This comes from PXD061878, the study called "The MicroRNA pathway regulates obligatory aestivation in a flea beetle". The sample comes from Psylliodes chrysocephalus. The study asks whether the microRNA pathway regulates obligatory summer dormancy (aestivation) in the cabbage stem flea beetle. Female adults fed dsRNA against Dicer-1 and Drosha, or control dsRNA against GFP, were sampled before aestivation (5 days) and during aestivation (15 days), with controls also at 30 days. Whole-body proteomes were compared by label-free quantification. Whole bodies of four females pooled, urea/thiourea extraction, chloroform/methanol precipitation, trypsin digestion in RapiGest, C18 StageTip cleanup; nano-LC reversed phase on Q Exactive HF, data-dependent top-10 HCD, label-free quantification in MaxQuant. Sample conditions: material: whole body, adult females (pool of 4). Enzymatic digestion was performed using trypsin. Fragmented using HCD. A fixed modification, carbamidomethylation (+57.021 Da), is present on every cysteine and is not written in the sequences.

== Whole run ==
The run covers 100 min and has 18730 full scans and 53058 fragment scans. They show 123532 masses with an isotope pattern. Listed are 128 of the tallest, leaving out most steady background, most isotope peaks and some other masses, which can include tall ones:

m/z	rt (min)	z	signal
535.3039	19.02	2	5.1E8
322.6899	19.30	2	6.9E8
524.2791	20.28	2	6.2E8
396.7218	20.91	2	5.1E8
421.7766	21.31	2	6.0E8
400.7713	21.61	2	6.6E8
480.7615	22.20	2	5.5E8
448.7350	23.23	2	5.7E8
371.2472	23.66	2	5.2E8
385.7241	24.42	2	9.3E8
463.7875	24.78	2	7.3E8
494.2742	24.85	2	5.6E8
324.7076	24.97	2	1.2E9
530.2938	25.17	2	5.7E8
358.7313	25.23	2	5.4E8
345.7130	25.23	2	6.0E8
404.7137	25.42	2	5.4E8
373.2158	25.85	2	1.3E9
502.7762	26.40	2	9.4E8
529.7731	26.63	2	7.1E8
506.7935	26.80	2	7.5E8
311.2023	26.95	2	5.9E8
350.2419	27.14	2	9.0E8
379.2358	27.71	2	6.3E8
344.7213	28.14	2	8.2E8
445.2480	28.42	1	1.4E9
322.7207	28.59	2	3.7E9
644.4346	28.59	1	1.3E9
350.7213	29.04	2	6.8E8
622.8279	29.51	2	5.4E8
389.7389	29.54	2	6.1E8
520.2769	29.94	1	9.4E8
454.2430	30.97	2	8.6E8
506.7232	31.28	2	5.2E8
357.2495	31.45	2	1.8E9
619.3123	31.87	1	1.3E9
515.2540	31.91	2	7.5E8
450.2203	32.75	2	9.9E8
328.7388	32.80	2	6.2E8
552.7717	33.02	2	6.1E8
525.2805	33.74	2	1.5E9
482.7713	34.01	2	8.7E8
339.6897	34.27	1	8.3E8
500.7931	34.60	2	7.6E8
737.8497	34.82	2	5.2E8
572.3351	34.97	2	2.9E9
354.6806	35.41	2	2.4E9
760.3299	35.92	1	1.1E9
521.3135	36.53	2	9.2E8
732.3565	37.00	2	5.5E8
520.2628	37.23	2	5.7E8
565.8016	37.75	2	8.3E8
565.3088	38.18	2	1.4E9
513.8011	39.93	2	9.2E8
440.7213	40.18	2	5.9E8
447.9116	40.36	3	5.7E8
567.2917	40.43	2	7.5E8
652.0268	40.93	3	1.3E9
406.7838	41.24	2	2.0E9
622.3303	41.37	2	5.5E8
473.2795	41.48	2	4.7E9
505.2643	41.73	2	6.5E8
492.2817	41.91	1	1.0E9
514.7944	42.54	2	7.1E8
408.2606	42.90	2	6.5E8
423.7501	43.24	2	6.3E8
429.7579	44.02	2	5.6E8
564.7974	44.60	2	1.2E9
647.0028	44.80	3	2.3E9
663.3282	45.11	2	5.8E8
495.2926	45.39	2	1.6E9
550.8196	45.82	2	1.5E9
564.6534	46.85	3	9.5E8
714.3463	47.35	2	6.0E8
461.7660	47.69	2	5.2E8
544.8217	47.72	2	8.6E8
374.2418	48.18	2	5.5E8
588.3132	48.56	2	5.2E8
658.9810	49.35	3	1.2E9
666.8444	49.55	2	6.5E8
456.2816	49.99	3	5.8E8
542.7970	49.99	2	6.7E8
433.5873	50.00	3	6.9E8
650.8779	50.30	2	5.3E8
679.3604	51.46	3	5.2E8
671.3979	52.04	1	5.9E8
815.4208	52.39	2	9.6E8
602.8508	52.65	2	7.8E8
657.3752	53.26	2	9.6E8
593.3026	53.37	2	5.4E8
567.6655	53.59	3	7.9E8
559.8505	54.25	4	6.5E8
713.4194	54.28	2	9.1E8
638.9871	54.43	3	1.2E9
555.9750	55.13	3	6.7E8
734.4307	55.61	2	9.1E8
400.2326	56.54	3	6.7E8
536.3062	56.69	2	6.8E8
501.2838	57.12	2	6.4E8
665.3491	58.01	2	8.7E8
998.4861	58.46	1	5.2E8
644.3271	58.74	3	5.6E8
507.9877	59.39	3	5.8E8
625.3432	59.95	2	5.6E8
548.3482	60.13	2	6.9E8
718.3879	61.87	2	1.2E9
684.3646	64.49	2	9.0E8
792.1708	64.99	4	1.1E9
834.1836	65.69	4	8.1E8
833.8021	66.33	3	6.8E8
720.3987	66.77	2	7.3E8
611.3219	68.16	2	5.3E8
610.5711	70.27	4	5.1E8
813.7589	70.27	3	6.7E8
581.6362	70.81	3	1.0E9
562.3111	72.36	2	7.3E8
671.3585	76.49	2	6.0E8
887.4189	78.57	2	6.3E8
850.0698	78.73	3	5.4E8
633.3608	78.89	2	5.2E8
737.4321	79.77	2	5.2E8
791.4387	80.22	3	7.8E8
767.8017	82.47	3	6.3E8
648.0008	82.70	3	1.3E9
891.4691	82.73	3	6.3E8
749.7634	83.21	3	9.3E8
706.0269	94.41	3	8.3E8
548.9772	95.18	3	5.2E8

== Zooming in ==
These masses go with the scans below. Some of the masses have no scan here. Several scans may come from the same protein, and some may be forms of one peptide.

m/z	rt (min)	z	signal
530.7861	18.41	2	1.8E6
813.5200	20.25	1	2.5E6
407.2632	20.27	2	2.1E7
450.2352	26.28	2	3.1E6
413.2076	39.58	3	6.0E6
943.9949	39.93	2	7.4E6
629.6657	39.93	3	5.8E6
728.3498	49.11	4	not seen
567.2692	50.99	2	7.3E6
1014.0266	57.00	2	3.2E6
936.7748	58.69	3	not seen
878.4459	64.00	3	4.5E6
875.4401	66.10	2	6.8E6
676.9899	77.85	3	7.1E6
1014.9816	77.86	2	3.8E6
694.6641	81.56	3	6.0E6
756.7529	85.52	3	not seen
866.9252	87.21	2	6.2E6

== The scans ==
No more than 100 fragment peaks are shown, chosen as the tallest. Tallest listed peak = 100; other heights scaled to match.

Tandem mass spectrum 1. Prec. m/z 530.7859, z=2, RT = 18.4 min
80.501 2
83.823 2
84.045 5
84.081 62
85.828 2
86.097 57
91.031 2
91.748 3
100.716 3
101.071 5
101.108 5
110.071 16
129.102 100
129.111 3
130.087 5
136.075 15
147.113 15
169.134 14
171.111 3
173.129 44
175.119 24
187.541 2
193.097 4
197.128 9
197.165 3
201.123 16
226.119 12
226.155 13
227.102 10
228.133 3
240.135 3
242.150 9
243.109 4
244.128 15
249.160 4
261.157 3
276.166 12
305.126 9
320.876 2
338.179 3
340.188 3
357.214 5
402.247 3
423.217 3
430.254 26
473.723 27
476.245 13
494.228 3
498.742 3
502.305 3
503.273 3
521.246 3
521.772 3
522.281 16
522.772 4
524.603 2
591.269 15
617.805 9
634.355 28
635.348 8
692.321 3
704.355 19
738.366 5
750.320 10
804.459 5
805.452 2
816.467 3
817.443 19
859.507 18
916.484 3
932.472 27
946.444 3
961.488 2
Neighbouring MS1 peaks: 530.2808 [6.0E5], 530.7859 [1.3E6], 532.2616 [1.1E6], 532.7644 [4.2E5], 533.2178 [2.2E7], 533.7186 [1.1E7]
Peptide call: KDILDAETR, secure, 99%
Peak labels: y1 175.119; y2 276.166; y4 476.245; y5 591.269; y6 704.355; y7 817.443; y8 932.472; b2 244.128; b3 357.214; b2-18 226.119; b2-17 227.102; b3-17 340.188; a1 101.108; precursor-18^2 521.772; E-18 immonium 84.045; K-17 immonium 84.081; L/I immonium 86.097

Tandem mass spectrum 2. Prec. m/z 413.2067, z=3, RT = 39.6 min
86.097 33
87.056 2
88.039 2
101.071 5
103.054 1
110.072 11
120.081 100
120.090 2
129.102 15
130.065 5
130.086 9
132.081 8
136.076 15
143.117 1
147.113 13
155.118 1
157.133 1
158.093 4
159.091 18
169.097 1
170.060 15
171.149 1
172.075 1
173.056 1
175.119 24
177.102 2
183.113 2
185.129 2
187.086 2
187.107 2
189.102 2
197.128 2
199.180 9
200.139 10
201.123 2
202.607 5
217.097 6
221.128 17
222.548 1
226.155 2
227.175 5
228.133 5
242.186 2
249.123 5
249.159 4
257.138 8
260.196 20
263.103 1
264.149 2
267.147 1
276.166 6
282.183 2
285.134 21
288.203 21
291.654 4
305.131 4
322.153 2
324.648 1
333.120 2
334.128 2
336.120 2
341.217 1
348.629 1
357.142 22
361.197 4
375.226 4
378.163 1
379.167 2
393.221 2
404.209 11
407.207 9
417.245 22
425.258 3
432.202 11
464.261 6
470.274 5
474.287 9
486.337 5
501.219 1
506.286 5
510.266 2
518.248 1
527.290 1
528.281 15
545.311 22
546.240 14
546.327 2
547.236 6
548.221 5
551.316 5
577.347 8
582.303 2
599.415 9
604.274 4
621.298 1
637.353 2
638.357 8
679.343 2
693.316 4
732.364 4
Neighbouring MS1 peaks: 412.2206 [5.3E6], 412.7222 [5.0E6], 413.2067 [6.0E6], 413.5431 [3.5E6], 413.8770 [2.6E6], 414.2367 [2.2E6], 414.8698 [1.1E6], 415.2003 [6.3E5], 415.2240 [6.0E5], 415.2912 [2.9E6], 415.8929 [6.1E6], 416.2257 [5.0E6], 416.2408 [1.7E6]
Peptide call: HFFNFQEIR, probable, 90%
Peak labels: y1 175.119; y2 288.203; y3 417.245; y4 545.311; b2 285.134; b3 432.202; b4 546.240; b5 693.316; y1-17 158.093; y4-18 527.290; y4-17 528.281; y4-18^2 264.149; a2 257.138; a3 404.209; a4 518.248; precursor-18^3 407.207; L/I immonium 86.097; N immonium 87.056; Q immonium 101.071; H immonium 110.072; F immonium 120.081

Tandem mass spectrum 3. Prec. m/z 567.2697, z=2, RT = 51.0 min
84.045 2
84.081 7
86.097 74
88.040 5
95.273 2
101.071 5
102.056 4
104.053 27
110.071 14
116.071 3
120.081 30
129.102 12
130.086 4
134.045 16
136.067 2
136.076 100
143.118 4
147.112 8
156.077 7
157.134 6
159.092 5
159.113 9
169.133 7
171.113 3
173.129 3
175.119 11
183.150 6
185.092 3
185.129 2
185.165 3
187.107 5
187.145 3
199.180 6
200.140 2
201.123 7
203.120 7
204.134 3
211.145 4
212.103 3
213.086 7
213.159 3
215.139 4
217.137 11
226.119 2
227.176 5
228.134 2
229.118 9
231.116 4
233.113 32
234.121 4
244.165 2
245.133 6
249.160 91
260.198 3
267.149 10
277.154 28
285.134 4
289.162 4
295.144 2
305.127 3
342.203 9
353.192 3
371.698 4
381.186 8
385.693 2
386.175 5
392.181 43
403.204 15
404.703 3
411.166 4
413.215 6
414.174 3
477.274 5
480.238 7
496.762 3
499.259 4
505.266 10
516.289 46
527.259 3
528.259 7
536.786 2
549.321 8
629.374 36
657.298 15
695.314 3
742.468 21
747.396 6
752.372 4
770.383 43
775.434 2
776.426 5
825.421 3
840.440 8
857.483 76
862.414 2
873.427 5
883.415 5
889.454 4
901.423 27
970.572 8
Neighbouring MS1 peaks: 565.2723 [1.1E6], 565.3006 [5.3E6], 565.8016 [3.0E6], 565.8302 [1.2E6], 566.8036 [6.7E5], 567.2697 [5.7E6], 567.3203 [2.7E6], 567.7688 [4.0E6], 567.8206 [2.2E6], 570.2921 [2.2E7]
Peptide call: GSVHFELMVD, secure, 98%
Peak labels: y1 134.045; y2 233.113; b4 381.186; b5 528.259; b6 657.298; b7 770.383; b7^2 385.693; b8 901.423; b3-18 226.119; b7-18 752.372; b8-18 883.415; a4 353.192; a8 873.427; HFE internal 414.174; HFEL internal 527.259; E-18 immonium 84.045; L/I immonium 86.097; D immonium 88.040; E immonium 102.056; M immonium 104.053; H immonium 110.071; F immonium 120.081
Likely co-fragmented peptide: YLDLILNNR (2+), giving y1 175.119; b2 277.154; y2 289.162; b3 392.181; y3 403.204; b4 505.266; y4 516.289; y5 629.374; y7 857.483; y8 970.572

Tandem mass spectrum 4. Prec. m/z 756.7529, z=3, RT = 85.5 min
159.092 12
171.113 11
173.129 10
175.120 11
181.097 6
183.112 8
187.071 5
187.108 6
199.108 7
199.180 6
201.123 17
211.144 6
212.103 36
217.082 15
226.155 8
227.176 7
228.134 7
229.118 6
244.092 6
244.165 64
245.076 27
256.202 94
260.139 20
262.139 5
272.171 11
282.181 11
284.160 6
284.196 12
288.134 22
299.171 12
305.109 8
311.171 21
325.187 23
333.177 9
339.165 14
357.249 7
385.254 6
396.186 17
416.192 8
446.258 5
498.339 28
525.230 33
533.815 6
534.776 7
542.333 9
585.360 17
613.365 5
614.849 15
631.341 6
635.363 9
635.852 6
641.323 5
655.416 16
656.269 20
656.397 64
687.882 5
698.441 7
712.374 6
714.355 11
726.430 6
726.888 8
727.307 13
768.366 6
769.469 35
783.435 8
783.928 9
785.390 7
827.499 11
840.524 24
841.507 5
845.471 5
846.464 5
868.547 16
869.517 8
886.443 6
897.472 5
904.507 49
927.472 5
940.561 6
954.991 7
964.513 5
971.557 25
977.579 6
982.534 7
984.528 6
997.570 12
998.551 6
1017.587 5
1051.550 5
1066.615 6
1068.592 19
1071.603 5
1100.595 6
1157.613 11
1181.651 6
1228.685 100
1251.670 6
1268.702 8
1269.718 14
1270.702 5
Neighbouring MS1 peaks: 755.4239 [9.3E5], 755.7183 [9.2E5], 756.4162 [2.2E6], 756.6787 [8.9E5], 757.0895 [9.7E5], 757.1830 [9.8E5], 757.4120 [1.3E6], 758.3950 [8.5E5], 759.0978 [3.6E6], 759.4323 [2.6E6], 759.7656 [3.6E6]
Peptide call: TWQANLATISLAENVINAIPK with an M+1 precursor, secure, 98%
Peak labels: y2 244.165; y3 357.249; y5 542.333; y6 655.416; y9 997.570; y10 1068.592; y12 1268.702; b2 288.134; b3 416.192; b6 714.355; b7 785.390; b8 886.443; y2-18 226.155; b7-17 768.366; b11-18 1181.651; a2 260.139; W immonium 159.092

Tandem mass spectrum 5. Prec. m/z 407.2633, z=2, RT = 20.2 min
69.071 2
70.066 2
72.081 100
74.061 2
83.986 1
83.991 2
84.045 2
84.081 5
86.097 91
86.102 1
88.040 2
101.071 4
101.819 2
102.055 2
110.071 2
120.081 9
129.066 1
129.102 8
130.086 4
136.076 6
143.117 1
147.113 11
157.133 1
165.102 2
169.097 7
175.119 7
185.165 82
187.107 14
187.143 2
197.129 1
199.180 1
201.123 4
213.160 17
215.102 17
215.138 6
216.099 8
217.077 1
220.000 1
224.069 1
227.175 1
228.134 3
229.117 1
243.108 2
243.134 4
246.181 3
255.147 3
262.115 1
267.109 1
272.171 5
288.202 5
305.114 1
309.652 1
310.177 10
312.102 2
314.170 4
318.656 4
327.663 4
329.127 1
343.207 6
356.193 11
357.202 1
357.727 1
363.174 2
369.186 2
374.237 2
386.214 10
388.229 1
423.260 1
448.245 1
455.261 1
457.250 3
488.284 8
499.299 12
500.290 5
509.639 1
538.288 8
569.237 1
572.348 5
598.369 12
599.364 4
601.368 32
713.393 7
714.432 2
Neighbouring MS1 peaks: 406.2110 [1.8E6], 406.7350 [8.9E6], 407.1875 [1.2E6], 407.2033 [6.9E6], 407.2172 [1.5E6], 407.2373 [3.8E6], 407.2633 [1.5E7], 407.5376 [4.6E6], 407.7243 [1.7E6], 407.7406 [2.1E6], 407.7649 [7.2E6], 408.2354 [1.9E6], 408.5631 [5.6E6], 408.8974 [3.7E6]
Peptide call: VILNQVK, secure, 98%
Peak labels: y1 147.113; y2 246.181; y3 374.237; y4 488.284; y5 601.368; y6^2 357.727; b2 213.160; y1-18 129.102; y1-17 130.086; b4-17 423.260; a2 185.165; IL-28 internal 199.180; IL internal 227.175; LN internal 228.134; NQ internal 243.108; LNQ internal 356.193; LNQV internal 455.261; V immonium 72.081; Q-17 immonium 84.045; K-17 immonium 84.081; L/I immonium 86.097; Q immonium 101.071

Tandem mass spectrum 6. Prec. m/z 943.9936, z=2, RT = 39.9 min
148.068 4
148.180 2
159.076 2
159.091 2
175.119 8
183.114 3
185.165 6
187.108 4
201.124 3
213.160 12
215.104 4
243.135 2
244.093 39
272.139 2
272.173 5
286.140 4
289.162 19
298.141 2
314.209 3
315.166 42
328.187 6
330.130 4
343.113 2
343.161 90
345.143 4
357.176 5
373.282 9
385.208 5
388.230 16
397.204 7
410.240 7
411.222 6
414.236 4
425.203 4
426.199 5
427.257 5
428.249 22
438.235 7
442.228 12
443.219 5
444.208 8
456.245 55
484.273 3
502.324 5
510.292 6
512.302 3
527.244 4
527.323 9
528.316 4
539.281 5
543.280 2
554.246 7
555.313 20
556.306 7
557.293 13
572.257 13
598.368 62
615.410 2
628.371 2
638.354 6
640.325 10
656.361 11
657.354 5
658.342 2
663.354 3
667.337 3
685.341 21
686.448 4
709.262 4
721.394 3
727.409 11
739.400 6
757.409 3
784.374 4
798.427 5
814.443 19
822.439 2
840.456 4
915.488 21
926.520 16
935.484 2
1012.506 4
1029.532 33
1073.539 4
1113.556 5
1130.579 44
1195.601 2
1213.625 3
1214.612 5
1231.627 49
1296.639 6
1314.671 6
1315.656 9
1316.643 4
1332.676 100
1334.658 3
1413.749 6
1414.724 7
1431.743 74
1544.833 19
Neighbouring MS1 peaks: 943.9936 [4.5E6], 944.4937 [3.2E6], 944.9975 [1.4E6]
Peptide call: GADVIVTTTNTSEPIVNR, secure, 99%
Peak labels: y1 175.119; y2 289.162; y3 388.230; y5 598.368; y6 727.409; y7 814.443; y8 915.488; y9 1029.532; y10 1130.579; y11 1231.627; y12 1332.676; y13 1431.743; y14 1544.833; b3 244.093; b4 343.161; b5 456.245; b6 555.313; b7 656.361; b8 757.409; b11 1073.539; y9-17 1012.506; y10-17 1113.556; y11-18 1213.625; y12-18 1314.671; y12-17 1315.656; y13-17 1414.724; b5-18 438.235; b7-18 638.354; b8-18 739.400; a4 315.166; a5 428.249; a7 628.371; precursor-17^2 935.484; VT-18 internal 183.114; VI-28 internal 185.165; DV-28 internal 187.108; VT internal 201.124; VI internal 213.160; DV internal 215.104; ADV internal 286.140; IVT internal 314.209; DVI internal 328.187; DVIV internal 427.257

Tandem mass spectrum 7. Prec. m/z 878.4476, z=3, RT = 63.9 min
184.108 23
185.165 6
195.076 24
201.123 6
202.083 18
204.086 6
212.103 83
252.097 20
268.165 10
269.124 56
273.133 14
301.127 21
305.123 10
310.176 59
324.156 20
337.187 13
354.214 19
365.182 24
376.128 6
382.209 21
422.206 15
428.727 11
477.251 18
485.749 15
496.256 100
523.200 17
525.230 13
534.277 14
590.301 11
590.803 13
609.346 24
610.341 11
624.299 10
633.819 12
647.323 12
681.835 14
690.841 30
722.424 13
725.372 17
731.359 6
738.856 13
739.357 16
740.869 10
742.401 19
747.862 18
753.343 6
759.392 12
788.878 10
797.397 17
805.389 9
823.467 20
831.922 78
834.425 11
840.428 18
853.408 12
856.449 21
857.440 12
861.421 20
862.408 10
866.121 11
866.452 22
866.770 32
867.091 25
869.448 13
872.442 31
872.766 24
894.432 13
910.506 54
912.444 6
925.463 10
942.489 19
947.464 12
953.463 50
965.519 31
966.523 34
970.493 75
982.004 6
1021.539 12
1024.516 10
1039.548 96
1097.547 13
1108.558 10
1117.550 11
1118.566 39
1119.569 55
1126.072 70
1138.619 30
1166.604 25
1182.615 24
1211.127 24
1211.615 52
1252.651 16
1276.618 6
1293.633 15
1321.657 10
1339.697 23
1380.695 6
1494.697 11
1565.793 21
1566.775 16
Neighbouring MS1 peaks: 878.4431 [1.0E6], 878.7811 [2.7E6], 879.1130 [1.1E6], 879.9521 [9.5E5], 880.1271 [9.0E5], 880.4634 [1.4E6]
Peptide call: NPGLGFRPMPPESNVESTLIWYK with an M+1 precursor, secure, 99%
Peak labels: y2 310.176; y3 496.256; y4 609.346; y5 722.424; y6 823.467; y7 910.506; y8 1039.548; y9 1138.619; y10 1252.651; y11 1339.697; y13 1565.793; y14^2 831.922; y18^2 1097.547; y19^2 1126.072; y20^2 1182.615; y21^2 1211.127; b2 212.103; b3 269.124; b4 382.209; b7 742.401; b9 970.493; b9^2 485.749; b10^2 534.277; b12 1293.633; b12^2 647.323; b13 1380.695; b13^2 690.841; b14 1494.697; b14^2 747.862; b15^2 797.397; y8-18 1021.539; y11-18 1321.657; y19-17^2 1117.550; b2-17 195.076; b3-17 252.097; b4-17 365.182; b5-17 422.206; b7-17 725.372; b9-17 953.463; b12-17 1276.618; b13-18^2 681.835; b14-18^2 738.856; b14-17^2 739.357; b15-17^2 788.878; b16-17^2 853.408; a2 184.108; a4 354.214; precursor-17^3 872.442; SN internal 202.083; PGL internal 268.165; PPE internal 324.156; PPESN internal 525.230; PPESNV internal 624.299

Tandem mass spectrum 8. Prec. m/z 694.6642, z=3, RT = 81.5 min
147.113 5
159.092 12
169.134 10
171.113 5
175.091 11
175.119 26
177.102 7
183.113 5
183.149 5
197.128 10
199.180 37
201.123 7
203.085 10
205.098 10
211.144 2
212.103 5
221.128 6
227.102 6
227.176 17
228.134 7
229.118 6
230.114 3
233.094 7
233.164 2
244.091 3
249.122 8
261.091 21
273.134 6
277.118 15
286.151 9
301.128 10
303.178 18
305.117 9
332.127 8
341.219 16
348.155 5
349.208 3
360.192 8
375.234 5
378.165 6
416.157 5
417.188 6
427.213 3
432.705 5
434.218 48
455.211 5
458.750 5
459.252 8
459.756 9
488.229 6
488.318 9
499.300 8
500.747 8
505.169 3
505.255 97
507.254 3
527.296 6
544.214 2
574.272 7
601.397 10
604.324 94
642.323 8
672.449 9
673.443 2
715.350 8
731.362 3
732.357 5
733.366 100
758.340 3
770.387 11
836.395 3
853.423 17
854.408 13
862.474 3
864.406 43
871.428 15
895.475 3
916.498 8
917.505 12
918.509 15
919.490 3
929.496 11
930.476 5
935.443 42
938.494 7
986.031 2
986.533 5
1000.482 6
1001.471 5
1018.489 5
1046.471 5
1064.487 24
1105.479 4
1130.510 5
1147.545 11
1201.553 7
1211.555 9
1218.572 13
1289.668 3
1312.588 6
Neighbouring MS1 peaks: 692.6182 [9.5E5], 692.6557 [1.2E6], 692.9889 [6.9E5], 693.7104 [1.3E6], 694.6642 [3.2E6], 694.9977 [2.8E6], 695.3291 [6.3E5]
Peptide call: LINWDQTFEAMEVAMQR, secure, 99%
Peak labels: y1 175.119; y2 303.178; y3 434.218; y4 505.255; y5 604.324; y6 733.366; y7 864.406; y7^2 432.705; y8 935.443; y9 1064.487; y10 1211.555; b2 227.176; b3 341.219; b4 527.296; b5 642.323; b6 770.387; b7 871.428; b8 1018.489; b9 1147.545; b10 1218.572; y2-17 286.151; y3-17 417.188; y4-17 488.229; y6-18 715.350; y9-18 1046.471; b7-18 853.423; b7-17 854.408; b8-18 1000.482; b8-17 1001.471; b9-17 1130.510; b10-17 1201.553; a2 199.180; a4 499.300; VA internal 171.113; AM-28 internal 175.091; EV-28 internal 201.123; AM internal 203.085; QT-18 internal 212.103; TF-28 internal 221.128; IN internal 228.134; EV internal 229.118; QT internal 230.114; ME-28 internal 233.094; DQ internal 244.091; TF internal 249.122; ME internal 261.091; NW-28 internal 273.134; FE internal 277.118; NW internal 301.128; EAM internal 332.127; FEA internal 348.155; TFE internal 378.165; NWD internal 416.157; NWDQ internal 544.214; W immonium 159.092

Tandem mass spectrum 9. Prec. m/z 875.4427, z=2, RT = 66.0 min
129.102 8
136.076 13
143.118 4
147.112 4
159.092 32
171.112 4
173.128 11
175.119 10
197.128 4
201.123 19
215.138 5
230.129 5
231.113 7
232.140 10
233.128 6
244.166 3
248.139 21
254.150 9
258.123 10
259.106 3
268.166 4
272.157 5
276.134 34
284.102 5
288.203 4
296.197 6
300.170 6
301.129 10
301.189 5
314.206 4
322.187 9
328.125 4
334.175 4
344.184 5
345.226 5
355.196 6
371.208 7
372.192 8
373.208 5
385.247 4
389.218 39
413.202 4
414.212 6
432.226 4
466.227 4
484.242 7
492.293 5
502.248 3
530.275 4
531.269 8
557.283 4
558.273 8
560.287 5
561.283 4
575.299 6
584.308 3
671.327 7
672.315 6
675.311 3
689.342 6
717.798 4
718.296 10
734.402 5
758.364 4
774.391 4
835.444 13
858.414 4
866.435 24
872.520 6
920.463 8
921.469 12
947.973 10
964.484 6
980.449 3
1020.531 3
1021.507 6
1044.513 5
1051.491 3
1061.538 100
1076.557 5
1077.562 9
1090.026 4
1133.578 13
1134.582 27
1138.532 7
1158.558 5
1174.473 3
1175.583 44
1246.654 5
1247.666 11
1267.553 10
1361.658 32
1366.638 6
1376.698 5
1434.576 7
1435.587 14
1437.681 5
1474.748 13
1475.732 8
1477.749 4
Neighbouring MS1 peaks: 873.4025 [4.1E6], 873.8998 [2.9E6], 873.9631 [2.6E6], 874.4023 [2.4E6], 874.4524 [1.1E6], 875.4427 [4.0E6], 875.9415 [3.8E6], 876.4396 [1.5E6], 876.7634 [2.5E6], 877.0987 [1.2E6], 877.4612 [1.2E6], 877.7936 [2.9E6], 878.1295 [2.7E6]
Peptide call: QFLWNPETNQFLGR, secure, 99%
Peak labels: y1 175.119; y2 232.140; y3 345.226; y4 492.293; y6 734.402; y7 835.444; y8 964.484; y9 1061.538; y9^2 531.269; y10 1175.583; y11 1361.658; y12 1474.748; b2 276.134; b3 389.218; b4 575.299; b5 689.342; y9-17 1044.513; y10-17 1158.558; b2-18 258.123; b2-17 259.106; b3-18 371.208; b3-17 372.192; b4-18 557.283; b4-17 558.273; b5-18 671.327; b5-17 672.315; a2 248.139; precursor-18^2 866.435; LG-28 internal 143.118; LG internal 171.112; LW internal 300.170; WN internal 301.129; LWN internal 414.212; FLWN internal 561.283; W immonium 159.092
Likely co-fragmented peptide: ASITELGGVFNVQMGPK (2+), giving y1 147.112; y2 244.166; y3 301.189; b4 373.208; y4 432.226; b5 502.248; y5 560.287; y8 920.463; y10 1076.557; y11 1133.578

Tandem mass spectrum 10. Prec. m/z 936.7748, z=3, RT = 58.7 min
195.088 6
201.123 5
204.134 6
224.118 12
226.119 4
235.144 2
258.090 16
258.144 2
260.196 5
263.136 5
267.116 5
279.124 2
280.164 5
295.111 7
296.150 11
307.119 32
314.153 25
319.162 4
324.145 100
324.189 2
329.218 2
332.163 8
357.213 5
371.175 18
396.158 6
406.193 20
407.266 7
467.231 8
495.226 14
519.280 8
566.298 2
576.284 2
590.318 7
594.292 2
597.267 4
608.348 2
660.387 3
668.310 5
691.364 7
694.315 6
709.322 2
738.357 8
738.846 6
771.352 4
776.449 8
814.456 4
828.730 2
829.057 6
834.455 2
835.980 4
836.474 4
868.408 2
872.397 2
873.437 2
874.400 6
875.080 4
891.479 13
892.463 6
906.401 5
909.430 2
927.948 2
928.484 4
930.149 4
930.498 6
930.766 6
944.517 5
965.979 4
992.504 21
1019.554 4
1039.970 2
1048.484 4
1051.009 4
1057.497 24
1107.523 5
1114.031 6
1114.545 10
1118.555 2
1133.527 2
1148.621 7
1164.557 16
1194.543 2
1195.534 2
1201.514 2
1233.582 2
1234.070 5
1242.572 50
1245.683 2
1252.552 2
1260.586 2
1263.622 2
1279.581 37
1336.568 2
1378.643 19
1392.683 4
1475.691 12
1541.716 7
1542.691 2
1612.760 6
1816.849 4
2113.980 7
Peptide call: WHPCLPEAGFGYEDEKGGPCIFLK with an M+1 precursor, secure, 99%
Peak labels: y2 260.196; y3 407.266; y3^2 204.134; y7 834.455; y8 891.479; y9 1019.554; y10 1148.621; y11 1263.622; y12 1392.683; y14 1612.760; y16 1816.849; y19 2113.980; y19^2 1057.497; y20^2 1114.031; y22^2 1242.572; b2 324.145; b5 694.315; b9 1048.484; b10 1195.534; b11 1252.552; y10-17^2 566.298; y22-18^2 1233.582; y22-17^2 1234.070; a2 296.150; precursor-17^3 930.766; PCL internal 371.175; PCLPE internal 597.267; PCLPEA internal 668.310

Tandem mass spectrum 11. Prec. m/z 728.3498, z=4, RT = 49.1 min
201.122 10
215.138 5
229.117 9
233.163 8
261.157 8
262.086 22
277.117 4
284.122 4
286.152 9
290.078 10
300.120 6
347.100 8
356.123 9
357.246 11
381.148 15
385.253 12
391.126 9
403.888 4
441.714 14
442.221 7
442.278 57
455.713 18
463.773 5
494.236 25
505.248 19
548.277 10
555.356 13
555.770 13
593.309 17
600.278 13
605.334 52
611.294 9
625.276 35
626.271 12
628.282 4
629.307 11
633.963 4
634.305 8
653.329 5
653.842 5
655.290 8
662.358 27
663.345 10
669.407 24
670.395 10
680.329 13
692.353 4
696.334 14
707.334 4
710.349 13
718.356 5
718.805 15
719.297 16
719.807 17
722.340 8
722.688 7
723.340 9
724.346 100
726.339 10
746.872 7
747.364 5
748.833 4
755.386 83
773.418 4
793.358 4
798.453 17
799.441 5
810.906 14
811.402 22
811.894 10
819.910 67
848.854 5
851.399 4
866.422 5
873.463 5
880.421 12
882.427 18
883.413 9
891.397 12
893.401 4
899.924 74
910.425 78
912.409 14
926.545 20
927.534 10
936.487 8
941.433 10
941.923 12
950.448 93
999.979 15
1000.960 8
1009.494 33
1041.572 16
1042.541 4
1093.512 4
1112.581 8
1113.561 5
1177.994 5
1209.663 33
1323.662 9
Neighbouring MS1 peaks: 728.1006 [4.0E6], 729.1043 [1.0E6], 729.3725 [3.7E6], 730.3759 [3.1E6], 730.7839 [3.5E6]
Peptide call: NEHLMVWVTCEGENPADKENIGPLR with an M+2 precursor, secure, 99%
Peak labels: y3 385.253; y4 442.278; y5 555.356; y6 669.407; y7 798.453; y8 926.545; y8^2 463.773; y9 1041.572; y11 1209.663; y11^2 605.334; y11^3 403.888; y12^2 662.358; y14^2 755.386; y15^2 819.910; y16^2 899.924; y16^3 600.278; y17^2 950.448; y17^3 633.963; y18^2 999.979; b3 381.148; b4 494.236; b5 625.276; b6 724.346; b7 910.425; b7^2 455.713; b8 1009.494; b8^2 505.248; b9^2 555.770; y12-17^2 653.842; y13-17^2 718.356; y14-17^2 746.872; y15-18^2 810.906; y15-17^2 811.402; y16-17^2 891.397; y17-18^2 941.433; y17-17^2 941.923; b7-17 893.401; b9-17 1093.512; b12-18^2 719.807; a7 882.427; precursor-18^4 723.340; VT internal 201.122; TC internal 262.086; PAD internal 284.122; CEG internal 347.100; TCE internal 391.126

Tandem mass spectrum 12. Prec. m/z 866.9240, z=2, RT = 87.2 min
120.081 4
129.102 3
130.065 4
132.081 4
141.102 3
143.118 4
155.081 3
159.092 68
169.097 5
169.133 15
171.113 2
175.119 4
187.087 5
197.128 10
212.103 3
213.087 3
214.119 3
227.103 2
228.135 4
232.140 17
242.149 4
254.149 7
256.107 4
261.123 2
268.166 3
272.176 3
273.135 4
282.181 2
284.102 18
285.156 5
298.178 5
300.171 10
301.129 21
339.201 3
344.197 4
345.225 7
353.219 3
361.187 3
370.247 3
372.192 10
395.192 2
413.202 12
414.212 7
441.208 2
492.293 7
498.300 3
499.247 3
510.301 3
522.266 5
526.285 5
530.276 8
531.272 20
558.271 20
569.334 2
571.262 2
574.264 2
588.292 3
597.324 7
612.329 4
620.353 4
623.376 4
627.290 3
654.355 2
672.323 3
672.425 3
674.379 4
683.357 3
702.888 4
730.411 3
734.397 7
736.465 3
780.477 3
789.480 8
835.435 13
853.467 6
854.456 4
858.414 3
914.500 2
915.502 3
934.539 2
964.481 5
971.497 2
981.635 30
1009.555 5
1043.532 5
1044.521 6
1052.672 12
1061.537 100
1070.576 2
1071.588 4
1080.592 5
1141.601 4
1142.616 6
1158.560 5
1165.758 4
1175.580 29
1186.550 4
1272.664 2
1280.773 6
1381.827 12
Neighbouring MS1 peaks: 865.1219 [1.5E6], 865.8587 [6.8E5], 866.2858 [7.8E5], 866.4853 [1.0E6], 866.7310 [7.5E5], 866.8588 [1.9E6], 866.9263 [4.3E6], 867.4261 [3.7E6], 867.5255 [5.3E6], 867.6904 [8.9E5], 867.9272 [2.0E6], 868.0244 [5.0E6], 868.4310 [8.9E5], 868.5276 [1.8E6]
Compared with scan 9, the neutral mass is about 17.04 Da lighter. The peaks in common include scan 9's y3, y4, y6, y7, y8, y9, y9^2 and y10. Moved by the same mass: that scan's b4 to 558.271.
Peptide call: [Gln->pyro-Glu]-QFLWNPETNQFLGR, secure, 99%
Peak labels: y1 175.119; y2 232.140; y3 345.225; y4 492.293; y5 620.353; y6 734.397; y7 835.435; y8 964.481; y9 1061.537; y9^2 531.272; y10 1175.580; y10^2 588.292; b3 372.192; b4 558.271; y9-18 1043.532; y9-17 1044.521; y9-18^2 522.266; y10-17 1158.560; a3 344.197; a4 530.276; precursor-17^2 858.414; LG-28 internal 143.118; LG internal 171.113; NP internal 212.103; PE internal 227.103; LW-28 internal 272.176; WN-28 internal 273.135; LW internal 300.171; WN internal 301.129; LWN internal 414.212; F immonium 120.081; W immonium 159.092

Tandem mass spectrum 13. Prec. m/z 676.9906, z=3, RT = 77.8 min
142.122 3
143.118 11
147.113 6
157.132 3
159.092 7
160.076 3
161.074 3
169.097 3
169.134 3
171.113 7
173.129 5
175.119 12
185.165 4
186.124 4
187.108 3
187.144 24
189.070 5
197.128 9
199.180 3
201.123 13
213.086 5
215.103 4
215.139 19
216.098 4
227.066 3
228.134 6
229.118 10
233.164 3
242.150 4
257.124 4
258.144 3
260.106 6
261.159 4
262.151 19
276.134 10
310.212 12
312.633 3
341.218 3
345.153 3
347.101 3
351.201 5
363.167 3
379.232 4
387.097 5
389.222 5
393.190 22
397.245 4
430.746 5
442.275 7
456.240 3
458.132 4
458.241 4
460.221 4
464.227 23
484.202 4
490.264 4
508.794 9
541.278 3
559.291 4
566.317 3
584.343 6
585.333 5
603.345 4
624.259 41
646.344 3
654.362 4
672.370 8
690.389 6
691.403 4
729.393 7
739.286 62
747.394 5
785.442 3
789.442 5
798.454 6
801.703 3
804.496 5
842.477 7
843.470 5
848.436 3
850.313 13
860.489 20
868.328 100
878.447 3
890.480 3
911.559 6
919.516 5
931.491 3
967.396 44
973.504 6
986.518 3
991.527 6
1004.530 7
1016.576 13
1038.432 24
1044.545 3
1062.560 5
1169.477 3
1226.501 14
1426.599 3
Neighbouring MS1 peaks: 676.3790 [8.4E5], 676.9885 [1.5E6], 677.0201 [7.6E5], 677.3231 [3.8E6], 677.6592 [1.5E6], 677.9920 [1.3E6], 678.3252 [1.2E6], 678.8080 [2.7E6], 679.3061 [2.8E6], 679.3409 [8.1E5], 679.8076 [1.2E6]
Peptide call: ITIFQSLGMAVEDCAMSR, secure, 99%
Peak labels: y1 175.119; y2 262.151; y3 393.190; y4 464.227; y5 624.259; y5^2 312.633; y6 739.286; y7 868.328; y8 967.396; y8^2 484.202; y9 1038.432; y10 1169.477; y11 1226.501; y13 1426.599; b2 215.139; b5 603.345; b8 860.489; b9 991.527; b10 1062.560; y7-18 850.313; b2-18 197.128; b3-18 310.212; b5-18 585.333; b6-18 672.370; b8-18 842.477; b10-18 1044.545; a2 187.144; LG-28 internal 143.118; GM-28 internal 161.074; LG internal 171.113; SL-28 internal 173.129; GM internal 189.070; SL internal 201.123; QS internal 216.098; VE internal 229.118; IF-28 internal 233.164; SLG internal 258.144; GMA internal 260.106; IF internal 261.159; FQ internal 276.134; FQS-18 internal 345.153; DCA internal 347.101; FQS internal 363.167; TIFQ internal 490.264

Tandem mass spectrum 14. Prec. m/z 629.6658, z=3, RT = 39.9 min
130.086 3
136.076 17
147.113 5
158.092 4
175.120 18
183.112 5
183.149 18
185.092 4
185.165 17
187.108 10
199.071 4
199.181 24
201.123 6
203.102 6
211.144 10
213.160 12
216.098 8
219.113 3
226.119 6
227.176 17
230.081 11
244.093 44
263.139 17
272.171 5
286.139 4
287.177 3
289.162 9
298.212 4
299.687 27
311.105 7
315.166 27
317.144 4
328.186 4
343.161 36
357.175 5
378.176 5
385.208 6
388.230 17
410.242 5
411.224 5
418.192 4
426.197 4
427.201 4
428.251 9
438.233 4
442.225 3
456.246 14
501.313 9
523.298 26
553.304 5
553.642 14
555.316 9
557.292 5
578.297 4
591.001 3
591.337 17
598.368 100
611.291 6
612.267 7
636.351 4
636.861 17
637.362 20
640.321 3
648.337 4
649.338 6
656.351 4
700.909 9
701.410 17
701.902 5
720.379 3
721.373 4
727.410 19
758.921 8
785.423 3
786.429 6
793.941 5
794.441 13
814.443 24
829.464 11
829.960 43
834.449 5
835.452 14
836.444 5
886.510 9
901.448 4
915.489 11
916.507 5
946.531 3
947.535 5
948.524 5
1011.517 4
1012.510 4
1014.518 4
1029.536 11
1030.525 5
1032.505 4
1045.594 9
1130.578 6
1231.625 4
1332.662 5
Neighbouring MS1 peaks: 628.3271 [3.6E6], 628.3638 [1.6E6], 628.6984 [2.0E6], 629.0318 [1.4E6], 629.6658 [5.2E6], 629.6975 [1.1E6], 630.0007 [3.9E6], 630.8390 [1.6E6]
Same neutral mass as scan 6, at another charge and at about the same time. The peaks in common include that scan's y5, y6, y7, y8, y9, y10, y11 and y12.
Peptide call: GADVIVTTTNTSEPIVNR, secure, 99%
Peak labels: y1 175.120; y2 289.162; y3 388.230; y4 501.313; y5 598.368; y5^2 299.687; y6 727.410; y7 814.443; y8 915.489; y9 1029.536; y10 1130.578; y11 1231.625; y12 1332.662; b3 244.093; b4 343.161; b5 456.246; b6 555.316; y1-17 158.092; y9-18 1011.517; y9-17 1012.510; b5-18 438.233; a3 216.098; a4 315.166; a5 428.251; ADV internal 286.139; TTN internal 317.144; DVI internal 328.186; TTTN internal 418.192

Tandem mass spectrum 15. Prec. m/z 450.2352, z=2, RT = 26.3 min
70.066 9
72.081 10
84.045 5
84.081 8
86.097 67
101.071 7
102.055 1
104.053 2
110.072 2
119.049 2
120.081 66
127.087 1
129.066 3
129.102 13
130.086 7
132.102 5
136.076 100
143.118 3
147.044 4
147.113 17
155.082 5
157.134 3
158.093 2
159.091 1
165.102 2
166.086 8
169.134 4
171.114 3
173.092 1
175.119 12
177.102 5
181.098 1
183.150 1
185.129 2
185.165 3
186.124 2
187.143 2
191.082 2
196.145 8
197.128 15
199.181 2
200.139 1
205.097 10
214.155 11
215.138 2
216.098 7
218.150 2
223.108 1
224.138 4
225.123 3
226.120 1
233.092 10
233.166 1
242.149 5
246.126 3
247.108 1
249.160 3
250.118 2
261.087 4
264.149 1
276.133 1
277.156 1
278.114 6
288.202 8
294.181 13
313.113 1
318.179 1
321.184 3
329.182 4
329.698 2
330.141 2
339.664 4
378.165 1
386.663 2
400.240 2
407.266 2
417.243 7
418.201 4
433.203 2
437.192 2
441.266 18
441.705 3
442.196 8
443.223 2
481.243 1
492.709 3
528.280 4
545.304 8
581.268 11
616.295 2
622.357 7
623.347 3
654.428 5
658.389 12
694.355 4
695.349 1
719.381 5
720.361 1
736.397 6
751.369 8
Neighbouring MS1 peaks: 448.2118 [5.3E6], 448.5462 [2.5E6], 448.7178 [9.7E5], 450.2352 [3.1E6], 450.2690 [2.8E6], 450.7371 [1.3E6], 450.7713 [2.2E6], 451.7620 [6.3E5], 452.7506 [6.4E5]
Peptide call: YNTNIFK, probable, 95%
Peak labels: y1 147.113; y2 294.181; y3 407.266; y5 622.357; y6 736.397; b2 278.114; y1-18 129.102; y1-17 130.086; y2-17 277.156; b2-17 261.087; a2 250.118; NT internal 216.098; TNI internal 329.182; NTN internal 330.141; NTNI internal 443.223; K-17 immonium 84.081; L/I immonium 86.097; F immonium 120.081; Y immonium 136.076

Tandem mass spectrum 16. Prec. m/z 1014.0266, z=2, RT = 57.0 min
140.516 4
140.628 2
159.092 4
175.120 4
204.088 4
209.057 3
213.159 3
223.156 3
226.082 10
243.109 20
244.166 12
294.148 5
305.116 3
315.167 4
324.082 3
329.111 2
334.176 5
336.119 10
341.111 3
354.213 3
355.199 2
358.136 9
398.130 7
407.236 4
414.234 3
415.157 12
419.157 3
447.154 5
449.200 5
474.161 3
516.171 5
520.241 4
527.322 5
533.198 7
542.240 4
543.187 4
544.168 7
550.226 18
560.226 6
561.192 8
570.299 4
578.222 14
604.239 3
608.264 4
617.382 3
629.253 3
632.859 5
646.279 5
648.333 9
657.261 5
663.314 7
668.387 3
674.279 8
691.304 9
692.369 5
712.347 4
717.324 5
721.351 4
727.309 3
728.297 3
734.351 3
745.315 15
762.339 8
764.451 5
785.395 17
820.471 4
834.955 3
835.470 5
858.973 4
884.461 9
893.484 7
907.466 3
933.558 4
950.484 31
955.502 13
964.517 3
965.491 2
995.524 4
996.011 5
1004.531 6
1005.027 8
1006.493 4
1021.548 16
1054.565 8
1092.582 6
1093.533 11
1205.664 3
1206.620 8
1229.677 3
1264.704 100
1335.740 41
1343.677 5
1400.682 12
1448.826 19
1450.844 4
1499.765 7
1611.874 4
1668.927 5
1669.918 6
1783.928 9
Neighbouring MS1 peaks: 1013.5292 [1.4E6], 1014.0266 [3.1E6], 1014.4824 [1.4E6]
Peptide call: NQDGYLAPLVAVHFEQPK with an M+1 precursor, secure, 99%
Peak labels: y2 244.166; y5 648.333; y6 785.395; y7 884.461; y8 955.502; y9 1054.565; y11 1264.704; y11^2 632.859; y12 1335.740; y13 1448.826; y14 1611.874; y15 1668.927; y15^2 834.955; y16 1783.928; b2 243.109; b3 358.136; b4 415.157; b5 578.222; b6 691.304; b7 762.339; y3-18 354.213; y3-17 355.199; b2-17 226.082; b3-17 341.111; b4-17 398.130; b5-17 561.192; b6-17 674.279; b7-17 745.315; a5 550.226; a6 663.314; a7 734.351; precursor-18^2 1004.531; LV internal 213.159; GYL internal 334.176; DGY internal 336.119; DGYL internal 449.200; precursor-18^2 isotope 1005.027; y15 isotope 1669.918

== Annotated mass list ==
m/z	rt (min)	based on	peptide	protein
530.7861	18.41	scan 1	KDILDAETR	Sodium/potassium-transporting ATPase subunit beta-2 (A0A9P0CGP9)
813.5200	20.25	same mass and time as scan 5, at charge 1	VILNQVK	Ketimine reductase mu-crystallin (A0A9P0CHL8)
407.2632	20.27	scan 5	VILNQVK	Ketimine reductase mu-crystallin (A0A9P0CHL8)
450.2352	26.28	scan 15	YNTNIFK	Ketimine reductase mu-crystallin (A0A9P0CHL8)
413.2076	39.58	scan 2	HFFNFQEIR	Ketimine reductase mu-crystallin (A0A9P0CHL8)
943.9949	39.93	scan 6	GADVIVTTTNTSEPIVNR	Ketimine reductase mu-crystallin (A0A9P0CHL8)
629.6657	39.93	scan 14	GADVIVTTTNTSEPIVNR	Ketimine reductase mu-crystallin (A0A9P0CHL8)
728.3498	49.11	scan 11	NEHLMVWVTCEGENPADKENIGPLR with an M+2 precursor	Sodium/potassium-transporting ATPase subunit beta-2 (A0A9P0CGP9)
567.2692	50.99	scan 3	GSVHFELMVD	Sodium/potassium-transporting ATPase subunit beta-2 (A0A9P0CGP9)
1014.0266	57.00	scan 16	NQDGYLAPLVAVHFEQPK with an M+1 precursor	Sodium/potassium-transporting ATPase subunit beta-2 (A0A9P0CGP9)
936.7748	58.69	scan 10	WHPCLPEAGFGYEDEKGGPCIFLK with an M+1 precursor	Sodium/potassium-transporting ATPase subunit beta-2 (A0A9P0CGP9)
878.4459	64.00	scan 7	NPGLGFRPMPPESNVESTLIWYK with an M+1 precursor	Sodium/potassium-transporting ATPase subunit beta-2 (A0A9P0CGP9)
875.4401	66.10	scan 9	QFLWNPETNQFLGR	Sodium/potassium-transporting ATPase subunit beta-2 (A0A9P0CGP9)
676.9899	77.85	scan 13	ITIFQSLGMAVEDCAMSR	Ketimine reductase mu-crystallin (A0A9P0CHL8)
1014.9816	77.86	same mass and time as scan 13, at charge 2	ITIFQSLGMAVEDCAMSR	Ketimine reductase mu-crystallin (A0A9P0CHL8)
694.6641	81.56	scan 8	LINWDQTFEAMEVAMQR	Ketimine reductase mu-crystallin (A0A9P0CHL8)
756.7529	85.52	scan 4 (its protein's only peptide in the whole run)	TWQANLATISLAENVINAIPK with an M+1 precursor	coq3 (rests on one peptide)
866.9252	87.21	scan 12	[Gln->pyro-Glu]-QFLWNPETNQFLGR	Sodium/potassium-transporting ATPase subunit beta-2 (A0A9P0CGP9)

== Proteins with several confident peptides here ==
- Scans 1, 3, 7, 9, 10, 11, 12 and 16: 7 peptides of Sodium/potassium-transporting ATPase subunit beta-2 (PSYICH_LOCUS624, A0A9P0CGP9). These scans cover residues 24-37, 88-110, 166-189, 218-251, 267-284 and 309-318 of its 318 residues.
- Scans 2, 5, 6, 8, 13, 14 and 15: 6 peptides of Ketimine reductase mu-crystallin (PSYICH_LOCUS1507, A0A9P0CHL8). These scans cover residues 12-28, 155-163, 183-189, 200-217, 278-284 and 291-308 of its 320 residues.